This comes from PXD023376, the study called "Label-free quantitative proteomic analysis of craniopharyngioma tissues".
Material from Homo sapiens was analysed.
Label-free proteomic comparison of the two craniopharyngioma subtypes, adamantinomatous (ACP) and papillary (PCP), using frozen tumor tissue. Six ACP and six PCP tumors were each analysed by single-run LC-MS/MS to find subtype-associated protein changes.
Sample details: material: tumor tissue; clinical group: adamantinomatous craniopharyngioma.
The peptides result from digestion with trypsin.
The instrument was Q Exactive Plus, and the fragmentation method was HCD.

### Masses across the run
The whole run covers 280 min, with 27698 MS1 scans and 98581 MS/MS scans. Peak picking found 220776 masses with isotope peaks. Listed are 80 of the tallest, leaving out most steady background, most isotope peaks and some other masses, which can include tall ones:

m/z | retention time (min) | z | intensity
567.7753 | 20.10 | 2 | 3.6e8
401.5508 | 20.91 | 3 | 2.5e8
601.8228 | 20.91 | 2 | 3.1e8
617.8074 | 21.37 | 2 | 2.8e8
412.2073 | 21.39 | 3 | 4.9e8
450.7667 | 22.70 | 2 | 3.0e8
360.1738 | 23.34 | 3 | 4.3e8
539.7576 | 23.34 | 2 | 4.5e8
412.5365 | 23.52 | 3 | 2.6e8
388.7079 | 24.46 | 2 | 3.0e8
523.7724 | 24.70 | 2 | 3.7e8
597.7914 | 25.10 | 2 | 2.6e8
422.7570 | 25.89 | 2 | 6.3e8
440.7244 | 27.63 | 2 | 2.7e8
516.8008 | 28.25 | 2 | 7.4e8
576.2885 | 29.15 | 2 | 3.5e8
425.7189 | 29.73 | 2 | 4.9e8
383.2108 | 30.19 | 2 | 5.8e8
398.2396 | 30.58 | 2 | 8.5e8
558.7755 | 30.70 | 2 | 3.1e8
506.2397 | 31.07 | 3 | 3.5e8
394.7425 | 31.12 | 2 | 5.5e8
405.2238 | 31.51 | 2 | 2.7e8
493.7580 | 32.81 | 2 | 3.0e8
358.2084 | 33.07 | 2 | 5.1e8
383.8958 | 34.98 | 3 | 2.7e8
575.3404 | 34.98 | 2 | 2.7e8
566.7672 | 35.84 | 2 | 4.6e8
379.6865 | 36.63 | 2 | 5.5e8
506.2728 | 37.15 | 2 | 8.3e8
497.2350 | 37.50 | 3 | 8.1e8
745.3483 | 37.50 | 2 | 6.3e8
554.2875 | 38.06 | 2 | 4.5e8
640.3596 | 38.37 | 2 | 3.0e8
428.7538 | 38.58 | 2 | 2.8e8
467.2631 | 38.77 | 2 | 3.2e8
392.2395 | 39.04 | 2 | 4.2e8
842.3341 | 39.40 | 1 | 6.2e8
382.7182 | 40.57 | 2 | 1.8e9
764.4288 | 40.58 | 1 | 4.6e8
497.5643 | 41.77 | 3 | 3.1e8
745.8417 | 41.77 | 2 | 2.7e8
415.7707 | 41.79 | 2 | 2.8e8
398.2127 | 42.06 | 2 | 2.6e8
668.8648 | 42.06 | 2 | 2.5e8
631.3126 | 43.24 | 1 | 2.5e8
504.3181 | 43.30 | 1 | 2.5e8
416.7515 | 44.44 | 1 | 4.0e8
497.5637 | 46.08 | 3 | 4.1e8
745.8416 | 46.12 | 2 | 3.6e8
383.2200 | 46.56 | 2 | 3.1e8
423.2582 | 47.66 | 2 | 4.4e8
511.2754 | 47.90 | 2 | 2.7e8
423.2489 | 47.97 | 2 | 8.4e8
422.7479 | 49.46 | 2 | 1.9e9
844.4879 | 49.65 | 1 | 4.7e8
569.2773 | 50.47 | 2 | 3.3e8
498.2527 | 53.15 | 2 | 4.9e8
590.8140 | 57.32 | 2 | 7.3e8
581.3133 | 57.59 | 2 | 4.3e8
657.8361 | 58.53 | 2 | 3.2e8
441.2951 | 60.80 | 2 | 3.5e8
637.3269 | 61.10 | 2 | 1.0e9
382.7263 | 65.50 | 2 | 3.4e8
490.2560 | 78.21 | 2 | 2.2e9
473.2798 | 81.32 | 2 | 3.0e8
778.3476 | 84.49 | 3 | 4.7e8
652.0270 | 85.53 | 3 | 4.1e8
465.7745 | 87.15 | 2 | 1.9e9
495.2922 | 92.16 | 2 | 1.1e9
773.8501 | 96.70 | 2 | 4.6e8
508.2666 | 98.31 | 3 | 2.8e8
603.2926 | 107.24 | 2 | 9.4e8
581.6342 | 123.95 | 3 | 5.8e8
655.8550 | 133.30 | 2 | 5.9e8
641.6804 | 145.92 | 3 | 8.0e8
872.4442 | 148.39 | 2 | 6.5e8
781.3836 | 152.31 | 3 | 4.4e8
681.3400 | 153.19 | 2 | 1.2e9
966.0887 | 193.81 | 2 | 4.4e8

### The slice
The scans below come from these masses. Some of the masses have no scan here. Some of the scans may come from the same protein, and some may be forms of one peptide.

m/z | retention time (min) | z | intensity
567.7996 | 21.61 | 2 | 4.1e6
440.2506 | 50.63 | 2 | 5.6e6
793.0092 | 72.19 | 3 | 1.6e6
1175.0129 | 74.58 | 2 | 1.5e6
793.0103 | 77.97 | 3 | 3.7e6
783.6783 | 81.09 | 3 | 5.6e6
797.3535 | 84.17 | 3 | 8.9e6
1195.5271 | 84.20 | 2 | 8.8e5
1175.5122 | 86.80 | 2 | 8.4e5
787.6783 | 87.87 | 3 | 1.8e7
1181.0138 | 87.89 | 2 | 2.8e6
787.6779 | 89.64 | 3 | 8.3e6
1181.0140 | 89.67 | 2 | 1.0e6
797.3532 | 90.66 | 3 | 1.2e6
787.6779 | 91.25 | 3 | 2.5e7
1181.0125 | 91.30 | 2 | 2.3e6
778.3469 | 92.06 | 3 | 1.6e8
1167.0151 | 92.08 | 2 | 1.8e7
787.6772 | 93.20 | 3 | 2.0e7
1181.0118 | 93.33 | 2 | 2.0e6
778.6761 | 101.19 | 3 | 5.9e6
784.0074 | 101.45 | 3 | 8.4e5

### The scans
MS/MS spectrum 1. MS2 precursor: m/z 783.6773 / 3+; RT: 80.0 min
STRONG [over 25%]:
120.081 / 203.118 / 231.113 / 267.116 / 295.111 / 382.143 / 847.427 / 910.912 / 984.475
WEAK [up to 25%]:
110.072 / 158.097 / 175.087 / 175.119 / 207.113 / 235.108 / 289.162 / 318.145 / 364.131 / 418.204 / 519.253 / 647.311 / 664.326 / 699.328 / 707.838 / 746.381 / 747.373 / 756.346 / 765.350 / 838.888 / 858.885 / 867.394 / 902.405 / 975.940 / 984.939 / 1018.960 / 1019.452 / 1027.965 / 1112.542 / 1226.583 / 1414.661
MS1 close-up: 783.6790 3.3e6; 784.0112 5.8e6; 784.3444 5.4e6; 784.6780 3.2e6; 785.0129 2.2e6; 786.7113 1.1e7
Candidate peptides: {"M(+15.99)FSFSGFDSTNQHTVQTENR": "high"}
From: DnaJ homolog subfamily B member 9 (DNAJB9, Q9UBS3)
Ions assigned: 267.116 = a2; 295.111 = b2; 847.427 = y7; 120.081 = imm(F); 910.912 = y16^2+; 231.113 = b2-64; 382.143 = b3; 707.838 = y12^2+; 647.311 = y5; 289.162 = y2; 867.394 = y15^2+; 746.381 = y6; 1027.965 = y18^2+; 364.131 = b3-18; 765.350 = y13^2+; 519.253 = y4; 175.119 = y1; 1019.452 = y18-17^2+; 902.405 = y16-17^2+; 207.113 = int(FS-28); 318.145 = b3-64; 838.888 = y14^2+; 110.072 = imm(H); 1112.542 = y9; 235.108 = int(FS); 975.940 = y17-17^2+; 1018.960 = y18-18^2+; 858.885 = y15-17^2+; 699.328 = y12-17^2+; 1226.583 = y10; 664.326 = y11^2+; 756.346 = y13-18^2+; 1414.661 = y12; 418.204 = y3

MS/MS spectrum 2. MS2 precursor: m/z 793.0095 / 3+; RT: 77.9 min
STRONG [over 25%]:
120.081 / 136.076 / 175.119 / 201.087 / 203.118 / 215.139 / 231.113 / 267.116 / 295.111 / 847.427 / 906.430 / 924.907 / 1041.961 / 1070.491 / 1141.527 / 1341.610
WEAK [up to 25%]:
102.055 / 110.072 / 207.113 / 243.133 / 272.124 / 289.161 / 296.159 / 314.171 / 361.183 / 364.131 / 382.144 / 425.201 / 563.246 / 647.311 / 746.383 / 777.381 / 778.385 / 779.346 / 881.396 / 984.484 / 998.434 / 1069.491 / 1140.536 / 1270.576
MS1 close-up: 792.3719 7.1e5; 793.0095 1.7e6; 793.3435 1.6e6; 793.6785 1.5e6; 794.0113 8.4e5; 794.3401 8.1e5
Against scan 1, this peptide measures about 28.00 Da heavier. Recurring here: that scan's b2, b3, y1, y2, y5, y6 and y7. Shifted by that mass, divided by the ion's charge: that scan's y13^2+ to 779.346, y15^2+ to 881.396, y16^2+ to 924.907, y18^2+ to 1041.961.
Candidate peptides: {"M(+15.99)FSFSGFDS(+27.99)TNQHTVQTENR": "low", "M(+15.99)FSFSGFDST(+27.99)NQHTVQTENR": "very low"}
The site of the modification is ambiguous.
From: DnaJ homolog subfamily B member 9 (DNAJB9, Q9UBS3)
Ions assigned (top candidate): 267.116 = a2; 295.111 = b2; 120.081 = imm(F); 175.119 = y1; 924.907 = y16^2+; 847.427 = y7; 1041.961 = y18^2+; 231.113 = b2-64; 110.072 = imm(H); 984.484 = y8; 647.311 = y5; 289.161 = y2; 881.396 = y15^2+; 746.383 = y6; 364.131 = b3-18; 382.144 = b3; 779.346 = y13^2+; 998.434 = y17^2+; 102.055 = imm(E)

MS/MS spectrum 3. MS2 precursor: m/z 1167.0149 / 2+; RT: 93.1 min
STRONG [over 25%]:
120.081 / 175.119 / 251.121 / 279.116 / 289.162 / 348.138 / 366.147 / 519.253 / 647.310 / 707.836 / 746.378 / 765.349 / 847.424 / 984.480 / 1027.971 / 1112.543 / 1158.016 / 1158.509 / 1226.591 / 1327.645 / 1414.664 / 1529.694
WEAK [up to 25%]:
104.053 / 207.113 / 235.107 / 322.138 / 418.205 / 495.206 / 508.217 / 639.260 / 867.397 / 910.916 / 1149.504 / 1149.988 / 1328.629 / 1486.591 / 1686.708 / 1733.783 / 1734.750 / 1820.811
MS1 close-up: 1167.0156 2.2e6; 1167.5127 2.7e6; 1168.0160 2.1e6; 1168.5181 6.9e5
Relative to scan 1, the neutral mass is about 15.99 Da lighter. The peaks in common include that scan's y9, y10, y12, y12^2+, y13^2+, y15^2+, y16^2+ and y18^2+. Moved by the same mass: scan 1's b2 to 279.116, b3 to 366.147.
Candidate peptides: {"MFSFSGFDSTNQHTVQTENR": "high"}
From: DnaJ homolog subfamily B member 9 (DNAJB9, Q9UBS3)
Ions assigned: 647.310 = y5; 1414.664 = y12; 847.424 = y7; 984.480 = y8; 1529.694 = y13; 289.162 = y2; 519.253 = y4; 746.378 = y6; 279.116 = b2; 251.121 = a2; 366.147 = b3; 1158.509 = precursor-17^2+; 707.836 = y12^2+; 120.081 = imm(F); 765.349 = y13^2+; 348.138 = b3-18; 1027.971 = y18^2+; 1112.543 = y9; 1158.016 = precursor-18^2+; 175.119 = y1; 1226.591 = y10; 1327.645 = y11; 1733.783 = y15; 235.107 = int(FS); 1820.811 = y16; 418.205 = y3; 910.916 = y16^2+; 867.397 = y15^2+; 207.113 = int(FS-28); 1486.591 = b13; 1686.708 = b15; 495.206 = b4-18; 322.138 = int(SFS); 639.260 = b6-18; 104.053 = imm(M)

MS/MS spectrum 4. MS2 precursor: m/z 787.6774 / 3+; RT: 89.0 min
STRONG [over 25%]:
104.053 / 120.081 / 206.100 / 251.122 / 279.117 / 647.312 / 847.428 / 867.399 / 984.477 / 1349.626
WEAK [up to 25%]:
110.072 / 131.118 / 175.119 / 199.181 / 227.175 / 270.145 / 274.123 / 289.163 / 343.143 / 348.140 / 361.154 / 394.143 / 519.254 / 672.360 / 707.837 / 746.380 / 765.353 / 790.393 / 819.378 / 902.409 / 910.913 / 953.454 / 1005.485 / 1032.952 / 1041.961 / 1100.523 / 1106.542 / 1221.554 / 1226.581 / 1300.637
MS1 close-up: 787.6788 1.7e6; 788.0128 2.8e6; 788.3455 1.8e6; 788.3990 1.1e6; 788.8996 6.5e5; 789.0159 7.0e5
Relative to scan 3, the neutral mass is about 28.00 Da heavier. Recurring here: scan 3's y5, y6, y7, y10, y12^2+, y13^2+, y15^2+ and y16^2+. Moved by the same mass, divided by the ion's charge: that scan's b3 to 394.143, y18^2+ to 1041.961.
Candidate peptides: {"MFS(+27.99)FSGFDSTNQHTVQTENR": "fairly high"}
From: DnaJ homolog subfamily B member 9 (DNAJB9, Q9UBS3)
Ions assigned: 251.122 = a2; 120.081 = imm(F); 104.053 = imm(M); 867.399 = y15^2+; 279.117 = b2; 847.428 = y7; 647.312 = y5; 1041.961 = y18^2+; 1032.952 = y18-18^2+; 707.837 = y12^2+; 289.163 = y2; 746.380 = y6; 910.913 = y16^2+; 394.143 = b3; 175.119 = y1; 519.254 = y4; 765.353 = y13^2+; 110.072 = imm(H); 1226.581 = y10

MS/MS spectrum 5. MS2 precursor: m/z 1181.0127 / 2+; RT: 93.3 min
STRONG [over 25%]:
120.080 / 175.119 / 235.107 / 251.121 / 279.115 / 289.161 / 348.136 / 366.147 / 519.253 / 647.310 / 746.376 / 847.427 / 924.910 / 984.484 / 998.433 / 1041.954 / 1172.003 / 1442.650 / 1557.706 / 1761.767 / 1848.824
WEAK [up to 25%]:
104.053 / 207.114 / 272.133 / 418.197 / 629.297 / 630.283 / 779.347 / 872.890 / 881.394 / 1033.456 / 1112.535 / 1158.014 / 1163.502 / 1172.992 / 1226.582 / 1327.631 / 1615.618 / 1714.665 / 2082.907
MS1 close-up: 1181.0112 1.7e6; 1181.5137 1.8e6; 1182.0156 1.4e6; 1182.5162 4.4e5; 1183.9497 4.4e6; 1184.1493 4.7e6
Same neutral mass as scan 4, at another charge, but 4 min later. A modification may sit on another residue here, which would move the fragments between the two sites. Recurring here: scan 4's y1, y2, y4, y5, y6, y7, y10 and y18^2+.
Candidate peptides: {"MFSFSGFDS(+27.99)TNQHTVQTENR": "medium", "MFSFSGFDST(+27.99)NQHTVQTENR": "very low"}
The site of the modification is ambiguous.
From: DnaJ homolog subfamily B member 9 (DNAJB9, Q9UBS3)
Ions assigned (top candidate): 647.310 = y5; 847.427 = y7; 251.121 = a2; 519.253 = y4; 984.484 = y8; 746.376 = y6; 289.161 = y2; 1041.954 = y18^2+; 366.147 = b3; 279.115 = b2; 1442.650 = y12; 348.136 = b3-18; 1557.706 = y13; 120.080 = imm(F); 175.119 = y1; 1761.767 = y15; 924.910 = y16^2+; 1172.003 = precursor-18^2+; 1848.824 = y16; 998.433 = y17^2+; 235.107 = int(FS); 1112.535 = y9; 881.394 = y15^2+; 1226.582 = y10; 104.053 = imm(M); 418.197 = y3; 207.114 = int(FS-28); 272.133 = y2-17; 1615.618 = b14; 1327.631 = y11; 779.347 = y13^2+; 872.890 = y15-17^2+; 2082.907 = y18; 630.283 = y5-17; 1033.456 = y18-17^2+; 629.297 = y5-18

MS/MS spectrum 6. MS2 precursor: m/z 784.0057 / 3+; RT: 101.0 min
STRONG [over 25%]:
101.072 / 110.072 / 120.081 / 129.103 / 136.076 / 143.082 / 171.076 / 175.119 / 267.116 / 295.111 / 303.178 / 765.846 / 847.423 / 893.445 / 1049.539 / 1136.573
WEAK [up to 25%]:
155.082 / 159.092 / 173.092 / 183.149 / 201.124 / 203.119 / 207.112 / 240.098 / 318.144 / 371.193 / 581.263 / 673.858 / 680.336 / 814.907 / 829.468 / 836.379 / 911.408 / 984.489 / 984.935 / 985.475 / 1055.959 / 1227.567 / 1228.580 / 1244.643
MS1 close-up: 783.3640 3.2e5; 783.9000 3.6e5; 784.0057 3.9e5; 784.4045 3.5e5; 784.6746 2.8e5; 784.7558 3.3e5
Against scan 1, the neutral mass is about 0.99 Da heavier. The peaks in common include that scan's b2, y1 and y7. Shifted by that mass, divided by the ion's charge: scan 1's y10 to 1227.567, y13^2+ to 765.846, y16^2+ to 911.408.
Candidate peptides: {"M(+15.99)FSFSGFDSTN(+0.98)QHTVQTENR": "medium", "M(+15.99)FSFSGFDSTNQ(+0.98)HTVQTENR": "very low", "M(+15.99)FSFSGFDSTNQHTVQTEN(+0.98)R": "very low"}
The site of the modification is ambiguous.
From: DnaJ homolog subfamily B member 9 (DNAJB9, Q9UBS3)
Ions assigned (top candidate): 120.081 = imm(F); 267.116 = a2; 175.119 = y1; 295.111 = b2; 110.072 = imm(H); 101.072 = imm(Q); 765.846 = y13^2+; 847.423 = y7; 318.144 = b3-64; 1228.580 = y10 M+1; 984.935 = y17^2+; 984.489 = y8; 911.408 = y16^2+; 1227.567 = y10

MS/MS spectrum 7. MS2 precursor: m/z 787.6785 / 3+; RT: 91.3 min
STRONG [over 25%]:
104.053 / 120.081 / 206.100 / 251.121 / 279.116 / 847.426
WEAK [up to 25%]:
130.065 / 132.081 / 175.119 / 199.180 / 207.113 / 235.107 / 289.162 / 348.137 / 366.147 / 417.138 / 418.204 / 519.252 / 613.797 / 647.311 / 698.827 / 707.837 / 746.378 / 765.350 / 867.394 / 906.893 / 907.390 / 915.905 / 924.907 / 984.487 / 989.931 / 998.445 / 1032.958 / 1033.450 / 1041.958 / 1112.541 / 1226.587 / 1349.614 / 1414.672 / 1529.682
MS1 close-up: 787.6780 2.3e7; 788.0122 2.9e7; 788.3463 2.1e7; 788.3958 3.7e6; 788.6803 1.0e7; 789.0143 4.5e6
Same precursor as scan 4, but 2 min later. A modification may sit on another residue here, which would move the fragments between the two sites. Recurring here: scan 4's y5, y6, y7, y10, y12^2+, y13^2+, y15^2+ and y18^2+.
Candidate peptides: {"MFSFS(+27.99)GFDSTNQHTVQTENR": "fairly high"}
From: DnaJ homolog subfamily B member 9 (DNAJB9, Q9UBS3)
Ions assigned: 251.121 = a2; 120.081 = imm(F); 279.116 = b2; 104.053 = imm(M); 847.426 = y7; 1041.958 = y18^2+; 647.311 = y5; 207.113 = int(FS-28); 984.487 = y8; 289.162 = y2; 366.147 = b3; 915.905 = y16-18^2+; 707.837 = y12^2+; 746.378 = y6; 519.252 = y4; 348.137 = b3-18; 924.907 = y16^2+; 235.107 = int(FS); 765.350 = y13^2+; 998.445 = y17^2+; 1033.450 = y18-17^2+; 867.394 = y15^2+; 1226.587 = y10; 1032.958 = y18-18^2+; 175.119 = y1; 1112.541 = y9; 1414.672 = y12; 418.204 = y3; 989.931 = y17-17^2+; 698.827 = y12-18^2+; 1529.682 = y13; 613.797 = y10^2+

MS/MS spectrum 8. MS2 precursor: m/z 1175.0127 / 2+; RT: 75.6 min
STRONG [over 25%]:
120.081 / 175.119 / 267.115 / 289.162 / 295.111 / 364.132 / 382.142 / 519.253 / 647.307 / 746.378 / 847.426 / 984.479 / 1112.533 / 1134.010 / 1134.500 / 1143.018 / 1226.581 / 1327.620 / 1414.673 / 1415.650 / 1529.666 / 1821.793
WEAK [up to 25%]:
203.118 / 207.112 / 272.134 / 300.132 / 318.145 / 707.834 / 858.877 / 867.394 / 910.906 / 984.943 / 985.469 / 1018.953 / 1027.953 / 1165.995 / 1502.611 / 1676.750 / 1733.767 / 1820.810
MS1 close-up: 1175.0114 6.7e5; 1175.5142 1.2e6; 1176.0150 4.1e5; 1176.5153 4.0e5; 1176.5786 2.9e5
Same neutral mass as scan 1, at another charge, but 4 min earlier. The peaks in common include scan 1's y7, y9, y10, y12, y12^2+, y15^2+, y16^2+ and y18^2+.
Candidate peptides: {"M(+15.99)FSFSGFDSTNQHTVQTENR": "high"}
From: DnaJ homolog subfamily B member 9 (DNAJB9, Q9UBS3)
Ions assigned: 847.426 = y7; 984.479 = y8; 647.307 = y5; 295.111 = b2; 1143.018 = precursor-64^2+; 746.378 = y6; 519.253 = y4; 289.162 = y2; 1414.673 = y12; 267.115 = a2; 1226.581 = y10; 364.132 = b3-18; 382.142 = b3; 175.119 = y1; 1529.666 = y13; 1112.533 = y9; 120.081 = imm(F); 1327.620 = y11; 910.906 = y16^2+; 1733.767 = y15; 1820.810 = y16; 1027.953 = y18^2+; 1165.995 = precursor-18^2+; 867.394 = y15^2+; 707.834 = y12^2+; 318.145 = b3-64; 1018.953 = y18-18^2+; 272.134 = y2-17; 1676.750 = y14; 1502.611 = b13; 858.877 = y15-17^2+

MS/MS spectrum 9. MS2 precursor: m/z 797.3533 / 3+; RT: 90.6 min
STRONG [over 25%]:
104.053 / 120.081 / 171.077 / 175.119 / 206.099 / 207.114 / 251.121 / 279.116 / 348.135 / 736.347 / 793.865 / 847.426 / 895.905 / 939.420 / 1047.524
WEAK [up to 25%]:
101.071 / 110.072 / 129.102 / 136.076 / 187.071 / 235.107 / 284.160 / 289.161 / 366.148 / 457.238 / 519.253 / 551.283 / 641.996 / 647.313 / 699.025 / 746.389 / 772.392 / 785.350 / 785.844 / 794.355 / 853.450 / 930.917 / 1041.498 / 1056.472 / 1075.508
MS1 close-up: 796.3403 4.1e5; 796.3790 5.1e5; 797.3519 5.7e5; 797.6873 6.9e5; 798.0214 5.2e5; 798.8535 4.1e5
Relative to scan 3, this peptide measures about 57.02 Da heavier. Recurring here: that scan's b2, b3, y1, y2, y4, y5 and y7. Moved by the same mass, divided by the ion's charge: scan 3's y8 to 1041.498, y12^2+ to 736.347, y13^2+ to 793.865, y15^2+ to 895.905, y16^2+ to 939.420.
Candidate peptides: {"MFSFSGFDSTNQH(+57.02)TVQTENR": "fairly high"}
From: DnaJ homolog subfamily B member 9 (DNAJB9, Q9UBS3)
Ions assigned: 251.121 = a2; 120.081 = imm(F); 939.420 = y16^2+; 736.347 = y12^2+; 793.865 = y13^2+; 175.119 = y1; 847.426 = y7; 348.135 = b3-18; 104.053 = imm(M); 895.905 = y15^2+; 207.114 = int(FS-28); 279.116 = b2; 289.161 = y2; 1041.498 = y8; 1056.472 = y18^2+; 101.071 = imm(Q); 366.148 = b3; 647.313 = y5; 235.107 = int(FS); 785.350 = y13-17^2+; 519.253 = y4; 110.072 = imm(H)

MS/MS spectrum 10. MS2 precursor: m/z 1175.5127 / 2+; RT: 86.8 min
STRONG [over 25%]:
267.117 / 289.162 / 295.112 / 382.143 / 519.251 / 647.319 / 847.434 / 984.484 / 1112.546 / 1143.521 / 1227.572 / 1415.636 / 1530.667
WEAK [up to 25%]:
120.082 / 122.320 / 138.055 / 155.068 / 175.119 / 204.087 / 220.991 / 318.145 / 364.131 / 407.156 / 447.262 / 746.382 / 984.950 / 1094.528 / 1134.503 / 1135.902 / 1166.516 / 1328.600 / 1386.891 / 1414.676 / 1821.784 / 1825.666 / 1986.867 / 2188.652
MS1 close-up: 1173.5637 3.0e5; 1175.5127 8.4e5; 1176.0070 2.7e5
Against scan 8, this peptide measures about 1.00 Da heavier. Recurring here: scan 8's y1, y2, y4, y5, y6, y7, y8 and y9. Moved by the same mass: scan 8's y10 to 1227.572, y11 to 1328.600, y13 to 1530.667, y16 to 1821.784.
Candidate peptides: {"M(+15.99)FSFSGFDSTN(+0.98)QHTVQTENR": "high"}
From: DnaJ homolog subfamily B member 9 (DNAJB9, Q9UBS3)
Ions assigned: 1112.546 = y9; 847.434 = y7; 295.112 = b2; 984.484 = y8; 647.319 = y5; 519.251 = y4; 1415.636 = y12; 1227.572 = y10; 289.162 = y2; 382.143 = b3; 267.117 = a2; 1530.667 = y13; 175.119 = y1; 746.382 = y6; 1821.784 = y16; 1094.528 = y9-18; 1328.600 = y11; 318.145 = b3-64; 984.950 = y17^2+; 364.131 = b3-18; 1166.516 = precursor-18^2+; 407.156 = int(SGFD); 120.082 = imm(F)

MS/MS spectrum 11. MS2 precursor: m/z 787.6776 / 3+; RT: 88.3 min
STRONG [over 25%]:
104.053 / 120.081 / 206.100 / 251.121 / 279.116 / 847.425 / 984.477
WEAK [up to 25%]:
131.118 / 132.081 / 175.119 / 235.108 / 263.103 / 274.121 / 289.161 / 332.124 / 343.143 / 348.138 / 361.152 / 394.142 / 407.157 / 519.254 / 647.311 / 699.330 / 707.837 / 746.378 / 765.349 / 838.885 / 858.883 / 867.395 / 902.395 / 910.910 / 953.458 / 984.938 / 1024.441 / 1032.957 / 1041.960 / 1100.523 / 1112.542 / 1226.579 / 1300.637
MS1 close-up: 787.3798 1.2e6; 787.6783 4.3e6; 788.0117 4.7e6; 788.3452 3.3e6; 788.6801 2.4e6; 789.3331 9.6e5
The same precursor as scan 4. The peaks in common include scan 4's y6, y7, y10, y12^2+, y13^2+, y15^2+, y16^2+ and y18^2+.
Candidate peptides: {"MFS(+27.99)FSGFDSTNQHTVQTENR": "fairly high"}
From: DnaJ homolog subfamily B member 9 (DNAJB9, Q9UBS3)
Ions assigned: 251.121 = a2; 120.081 = imm(F); 104.053 = imm(M); 279.116 = b2; 984.477 = y8; 847.425 = y7; 647.311 = y5; 867.395 = y15^2+; 910.910 = y16^2+; 394.142 = b3; 707.837 = y12^2+; 746.378 = y6; 289.161 = y2; 1041.960 = y18^2+; 519.254 = y4; 1032.957 = y18-18^2+; 765.349 = y13^2+; 838.885 = y14^2+; 1112.542 = y9; 175.119 = y1; 1226.579 = y10; 902.395 = y16-17^2+; 263.103 = int(FS(+27.99)); 858.883 = y15-17^2+; 235.108 = int(FS); 407.157 = int(S(+27.99)FSG)

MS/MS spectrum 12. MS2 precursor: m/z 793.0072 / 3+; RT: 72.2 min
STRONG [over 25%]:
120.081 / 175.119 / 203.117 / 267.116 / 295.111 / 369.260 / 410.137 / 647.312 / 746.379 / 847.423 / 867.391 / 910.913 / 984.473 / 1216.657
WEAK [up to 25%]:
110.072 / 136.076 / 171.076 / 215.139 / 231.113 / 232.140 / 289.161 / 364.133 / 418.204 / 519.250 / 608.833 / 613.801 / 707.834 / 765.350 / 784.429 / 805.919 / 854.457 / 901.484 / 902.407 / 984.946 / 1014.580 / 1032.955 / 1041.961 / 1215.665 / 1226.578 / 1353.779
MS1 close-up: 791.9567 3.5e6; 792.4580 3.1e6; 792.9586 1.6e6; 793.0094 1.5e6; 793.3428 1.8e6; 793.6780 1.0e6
Relative to scan 7, this peptide measures about 15.99 Da heavier. The peaks in common include that scan's y7, y8, y10, y10^2+, y12^2+, y13^2+, y15^2+ and y18^2+. Shifted by that mass: scan 7's b2 to 295.111.
Candidate peptides: {"M(+15.99)FS(+27.99)FSGFDSTNQHTVQTENR": "fairly high"}
From: DnaJ homolog subfamily B member 9 (DNAJB9, Q9UBS3)
Ions assigned: 267.116 = a2; 984.473 = y8; 295.111 = b2; 847.423 = y7; 120.081 = imm(F); 647.312 = y5; 175.119 = y1; 910.913 = y16^2+; 867.391 = y15^2+; 410.137 = b3; 746.379 = y6; 289.161 = y2; 519.250 = y4; 765.350 = y13^2+; 231.113 = b2-64; 707.834 = y12^2+; 110.072 = imm(H); 1032.955 = y18-18^2+; 1226.578 = y10; 902.407 = y16-17^2+; 418.204 = y3; 1041.961 = y18^2+; 613.801 = y10^2+

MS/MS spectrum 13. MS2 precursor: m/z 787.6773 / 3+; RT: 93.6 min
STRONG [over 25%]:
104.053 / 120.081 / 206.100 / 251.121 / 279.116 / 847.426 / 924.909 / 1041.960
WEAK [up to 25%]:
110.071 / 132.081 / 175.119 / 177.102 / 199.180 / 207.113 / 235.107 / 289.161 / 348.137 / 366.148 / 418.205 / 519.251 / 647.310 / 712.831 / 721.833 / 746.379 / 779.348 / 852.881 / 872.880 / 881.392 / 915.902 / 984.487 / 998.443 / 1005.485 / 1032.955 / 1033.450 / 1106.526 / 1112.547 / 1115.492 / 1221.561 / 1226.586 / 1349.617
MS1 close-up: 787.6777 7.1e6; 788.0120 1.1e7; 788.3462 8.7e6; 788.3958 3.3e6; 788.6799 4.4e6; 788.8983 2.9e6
Same precursor as scan 4, but 5 min later. A modification may sit on another residue here, which would move the fragments between the two sites. Recurring here: that scan's y1, y2, y4, y5, y6, y7, y10 and y18^2+.
Candidate peptides: {"MFSFSGFDS(+27.99)TNQHTVQTENR": "low", "MFSFSGFDST(+27.99)NQHTVQTENR": "very low"}
The site of the modification is ambiguous.
From: DnaJ homolog subfamily B member 9 (DNAJB9, Q9UBS3)
Ions assigned (top candidate): 251.121 = a2; 120.081 = imm(F); 279.116 = b2; 924.909 = y16^2+; 847.426 = y7; 104.053 = imm(M); 1041.960 = y18^2+; 647.310 = y5; 984.487 = y8; 207.113 = int(FS-28); 881.392 = y15^2+; 348.137 = b3-18; 366.148 = b3; 289.161 = y2; 235.107 = int(FS); 746.379 = y6; 519.251 = y4; 779.348 = y13^2+; 998.443 = y17^2+; 1033.450 = y18-17^2+; 915.902 = y16-18^2+; 175.119 = y1; 721.833 = y12^2+; 852.881 = y14^2+; 1032.955 = y18-18^2+; 1112.547 = y9; 110.071 = imm(H); 418.205 = y3; 872.880 = y15-17^2+; 1226.586 = y10; 1115.492 = y19^2+; 712.831 = y12-18^2+

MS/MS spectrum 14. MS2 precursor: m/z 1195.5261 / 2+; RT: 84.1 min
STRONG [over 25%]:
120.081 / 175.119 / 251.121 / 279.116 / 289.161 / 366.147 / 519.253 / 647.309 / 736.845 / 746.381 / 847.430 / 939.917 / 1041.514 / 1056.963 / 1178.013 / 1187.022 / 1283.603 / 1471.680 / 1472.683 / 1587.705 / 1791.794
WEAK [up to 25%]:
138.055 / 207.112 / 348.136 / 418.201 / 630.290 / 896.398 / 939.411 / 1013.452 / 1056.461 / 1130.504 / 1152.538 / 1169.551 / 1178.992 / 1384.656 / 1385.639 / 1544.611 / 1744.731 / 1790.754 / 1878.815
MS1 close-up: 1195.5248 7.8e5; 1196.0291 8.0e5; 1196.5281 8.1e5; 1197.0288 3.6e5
The same neutral mass as scan 9, at another charge, but 6 min earlier. The peaks in common include scan 9's y1, y2, y4, y5, y7, y8, y16^2+ and y18^2+.
Candidate peptides: {"MFSFSGFDSTNQH(+57.02)TVQTENR": "fairly high"}
From: DnaJ homolog subfamily B member 9 (DNAJB9, Q9UBS3)
Ions assigned: 847.430 = y7; 289.161 = y2; 647.309 = y5; 746.381 = y6; 519.253 = y4; 1187.022 = precursor-17^2+; 1041.514 = y8; 251.121 = a2; 175.119 = y1; 279.116 = b2; 366.147 = b3; 1472.683 = y12 M+1; 1283.603 = y10; 1471.680 = y12; 120.081 = imm(F); 418.201 = y3; 1384.656 = y11; 1169.551 = y9; 348.136 = b3-18; 630.290 = y5-17; 1152.538 = y9-17; 1056.461 = y18^2+; 939.411 = y16^2+

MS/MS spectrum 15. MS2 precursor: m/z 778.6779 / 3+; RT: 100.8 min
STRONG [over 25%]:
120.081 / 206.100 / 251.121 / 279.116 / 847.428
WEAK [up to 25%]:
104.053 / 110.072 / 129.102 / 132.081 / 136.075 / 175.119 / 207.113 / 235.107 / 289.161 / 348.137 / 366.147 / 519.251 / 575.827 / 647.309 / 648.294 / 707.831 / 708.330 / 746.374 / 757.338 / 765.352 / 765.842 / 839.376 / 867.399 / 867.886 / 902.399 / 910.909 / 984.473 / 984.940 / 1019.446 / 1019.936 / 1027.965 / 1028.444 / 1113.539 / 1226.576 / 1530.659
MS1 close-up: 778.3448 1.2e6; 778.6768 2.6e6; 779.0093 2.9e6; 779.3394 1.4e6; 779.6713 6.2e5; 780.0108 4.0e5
Candidate peptides: {"MFSFSGFDSTN(+0.98)QHTVQTENR": "very low", "MFSFSGFDSTNQ(+0.98)HTVQTENR": "very low", "MFSFSGFDSTNQHTVQTENR isolated at M+1": "very low"}
From: DnaJ homolog subfamily B member 9 (DNAJB9, Q9UBS3)
Ions assigned (top candidate): 251.121 = a2; 120.081 = imm(F); 279.116 = b2; 847.428 = y7; 104.053 = imm(M); 207.113 = int(FS-28); 647.309 = y5; 984.473 = y8; 235.107 = int(FS); 708.330 = y12^2+; 348.137 = b3-18; 366.147 = b3; 867.886 = y15^2+; 765.842 = y13^2+; 289.161 = y2; 746.374 = y6; 175.119 = y1; 1028.444 = y18^2+; 519.251 = y4; 902.399 = y16-18^2+; 110.072 = imm(H); 984.940 = y17^2+; 839.376 = y14^2+; 1530.659 = y13; 1019.446 = y18-18^2+; 1019.936 = y18-17^2+; 757.338 = y13-17^2+

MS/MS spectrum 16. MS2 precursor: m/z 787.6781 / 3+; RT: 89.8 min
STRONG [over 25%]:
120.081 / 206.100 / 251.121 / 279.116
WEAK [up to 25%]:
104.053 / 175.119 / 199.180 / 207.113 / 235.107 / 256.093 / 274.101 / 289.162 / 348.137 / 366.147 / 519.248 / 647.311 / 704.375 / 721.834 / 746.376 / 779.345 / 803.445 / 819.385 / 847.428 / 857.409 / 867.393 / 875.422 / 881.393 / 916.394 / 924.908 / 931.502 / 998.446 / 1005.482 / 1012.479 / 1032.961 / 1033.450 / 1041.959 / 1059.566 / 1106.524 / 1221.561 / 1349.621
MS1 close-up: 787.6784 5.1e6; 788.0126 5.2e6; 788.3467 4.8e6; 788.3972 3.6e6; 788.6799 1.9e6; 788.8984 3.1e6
Same precursor as scan 7, but 2 min earlier. A modification may sit on another residue here, which would move the fragments between the two sites. The peaks in common include that scan's y1, y2, y4, y5, y6, y16^2+, y17^2+ and y18^2+.
Candidate peptides: {"MFSFSGFDSTNQHT(+27.99)VQTENR": "fairly high"}
From: DnaJ homolog subfamily B member 9 (DNAJB9, Q9UBS3)
Ions assigned: 251.121 = a2; 120.081 = imm(F); 279.116 = b2; 104.053 = imm(M); 1041.959 = y18^2+; 924.908 = y16^2+; 348.137 = b3-18; 1012.479 = y8; 647.311 = y5; 207.113 = int(FS-28); 881.393 = y15^2+; 289.162 = y2; 235.107 = int(FS); 366.147 = b3; 721.834 = y12^2+; 746.376 = y6; 519.248 = y4; 1033.450 = y18-17^2+; 875.422 = y7; 779.345 = y13^2+; 175.119 = y1; 998.446 = y17^2+; 1032.961 = y18-18^2+; 857.409 = y7-18; 916.394 = y16-17^2+

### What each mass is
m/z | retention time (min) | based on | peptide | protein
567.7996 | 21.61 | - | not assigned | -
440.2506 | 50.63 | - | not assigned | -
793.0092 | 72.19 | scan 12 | M(+15.99)FS(+27.99)FSGFDSTNQHTVQTENR | DNAJB9
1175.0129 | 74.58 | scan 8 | M(+15.99)FSFSGFDSTNQHTVQTENR | DNAJB9
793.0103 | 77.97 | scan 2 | M(+15.99)FSFSGFDS(+27.99)TNQHTVQTENR (site uncertain) | DNAJB9
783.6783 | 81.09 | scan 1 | M(+15.99)FSFSGFDSTNQHTVQTENR | DNAJB9
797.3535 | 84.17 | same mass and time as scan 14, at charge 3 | MFSFSGFDSTNQH(+57.02)TVQTENR | DNAJB9
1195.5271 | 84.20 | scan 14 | MFSFSGFDSTNQH(+57.02)TVQTENR | DNAJB9
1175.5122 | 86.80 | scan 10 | M(+15.99)FSFSGFDSTN(+0.98)QHTVQTENR | DNAJB9
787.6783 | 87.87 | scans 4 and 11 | MFS(+27.99)FSGFDSTNQHTVQTENR | DNAJB9
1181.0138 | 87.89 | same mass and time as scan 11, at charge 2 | MFS(+27.99)FSGFDSTNQHTVQTENR | DNAJB9
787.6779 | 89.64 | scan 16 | MFSFSGFDSTNQHT(+27.99)VQTENR | DNAJB9
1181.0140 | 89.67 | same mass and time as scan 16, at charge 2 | MFSFSGFDSTNQHT(+27.99)VQTENR | DNAJB9
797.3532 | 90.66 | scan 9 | MFSFSGFDSTNQH(+57.02)TVQTENR | DNAJB9
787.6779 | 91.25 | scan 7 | MFSFS(+27.99)GFDSTNQHTVQTENR | DNAJB9
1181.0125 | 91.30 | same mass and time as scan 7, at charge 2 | MFSFS(+27.99)GFDSTNQHTVQTENR | DNAJB9
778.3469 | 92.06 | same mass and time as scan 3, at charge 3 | MFSFSGFDSTNQHTVQTENR | DNAJB9
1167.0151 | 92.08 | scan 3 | MFSFSGFDSTNQHTVQTENR | DNAJB9
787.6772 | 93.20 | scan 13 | MFSFSGFDS(+27.99)TNQHTVQTENR (site uncertain) | DNAJB9
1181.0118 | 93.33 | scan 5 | MFSFSGFDS(+27.99)TNQHTVQTENR (site uncertain) | DNAJB9
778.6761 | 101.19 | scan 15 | MFSFSGFDSTN(+0.98)QHTVQTENR (modification uncertain) | DNAJB9
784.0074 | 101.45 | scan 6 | M(+15.99)FSFSGFDSTN(+0.98)QHTVQTENR (site uncertain) | DNAJB9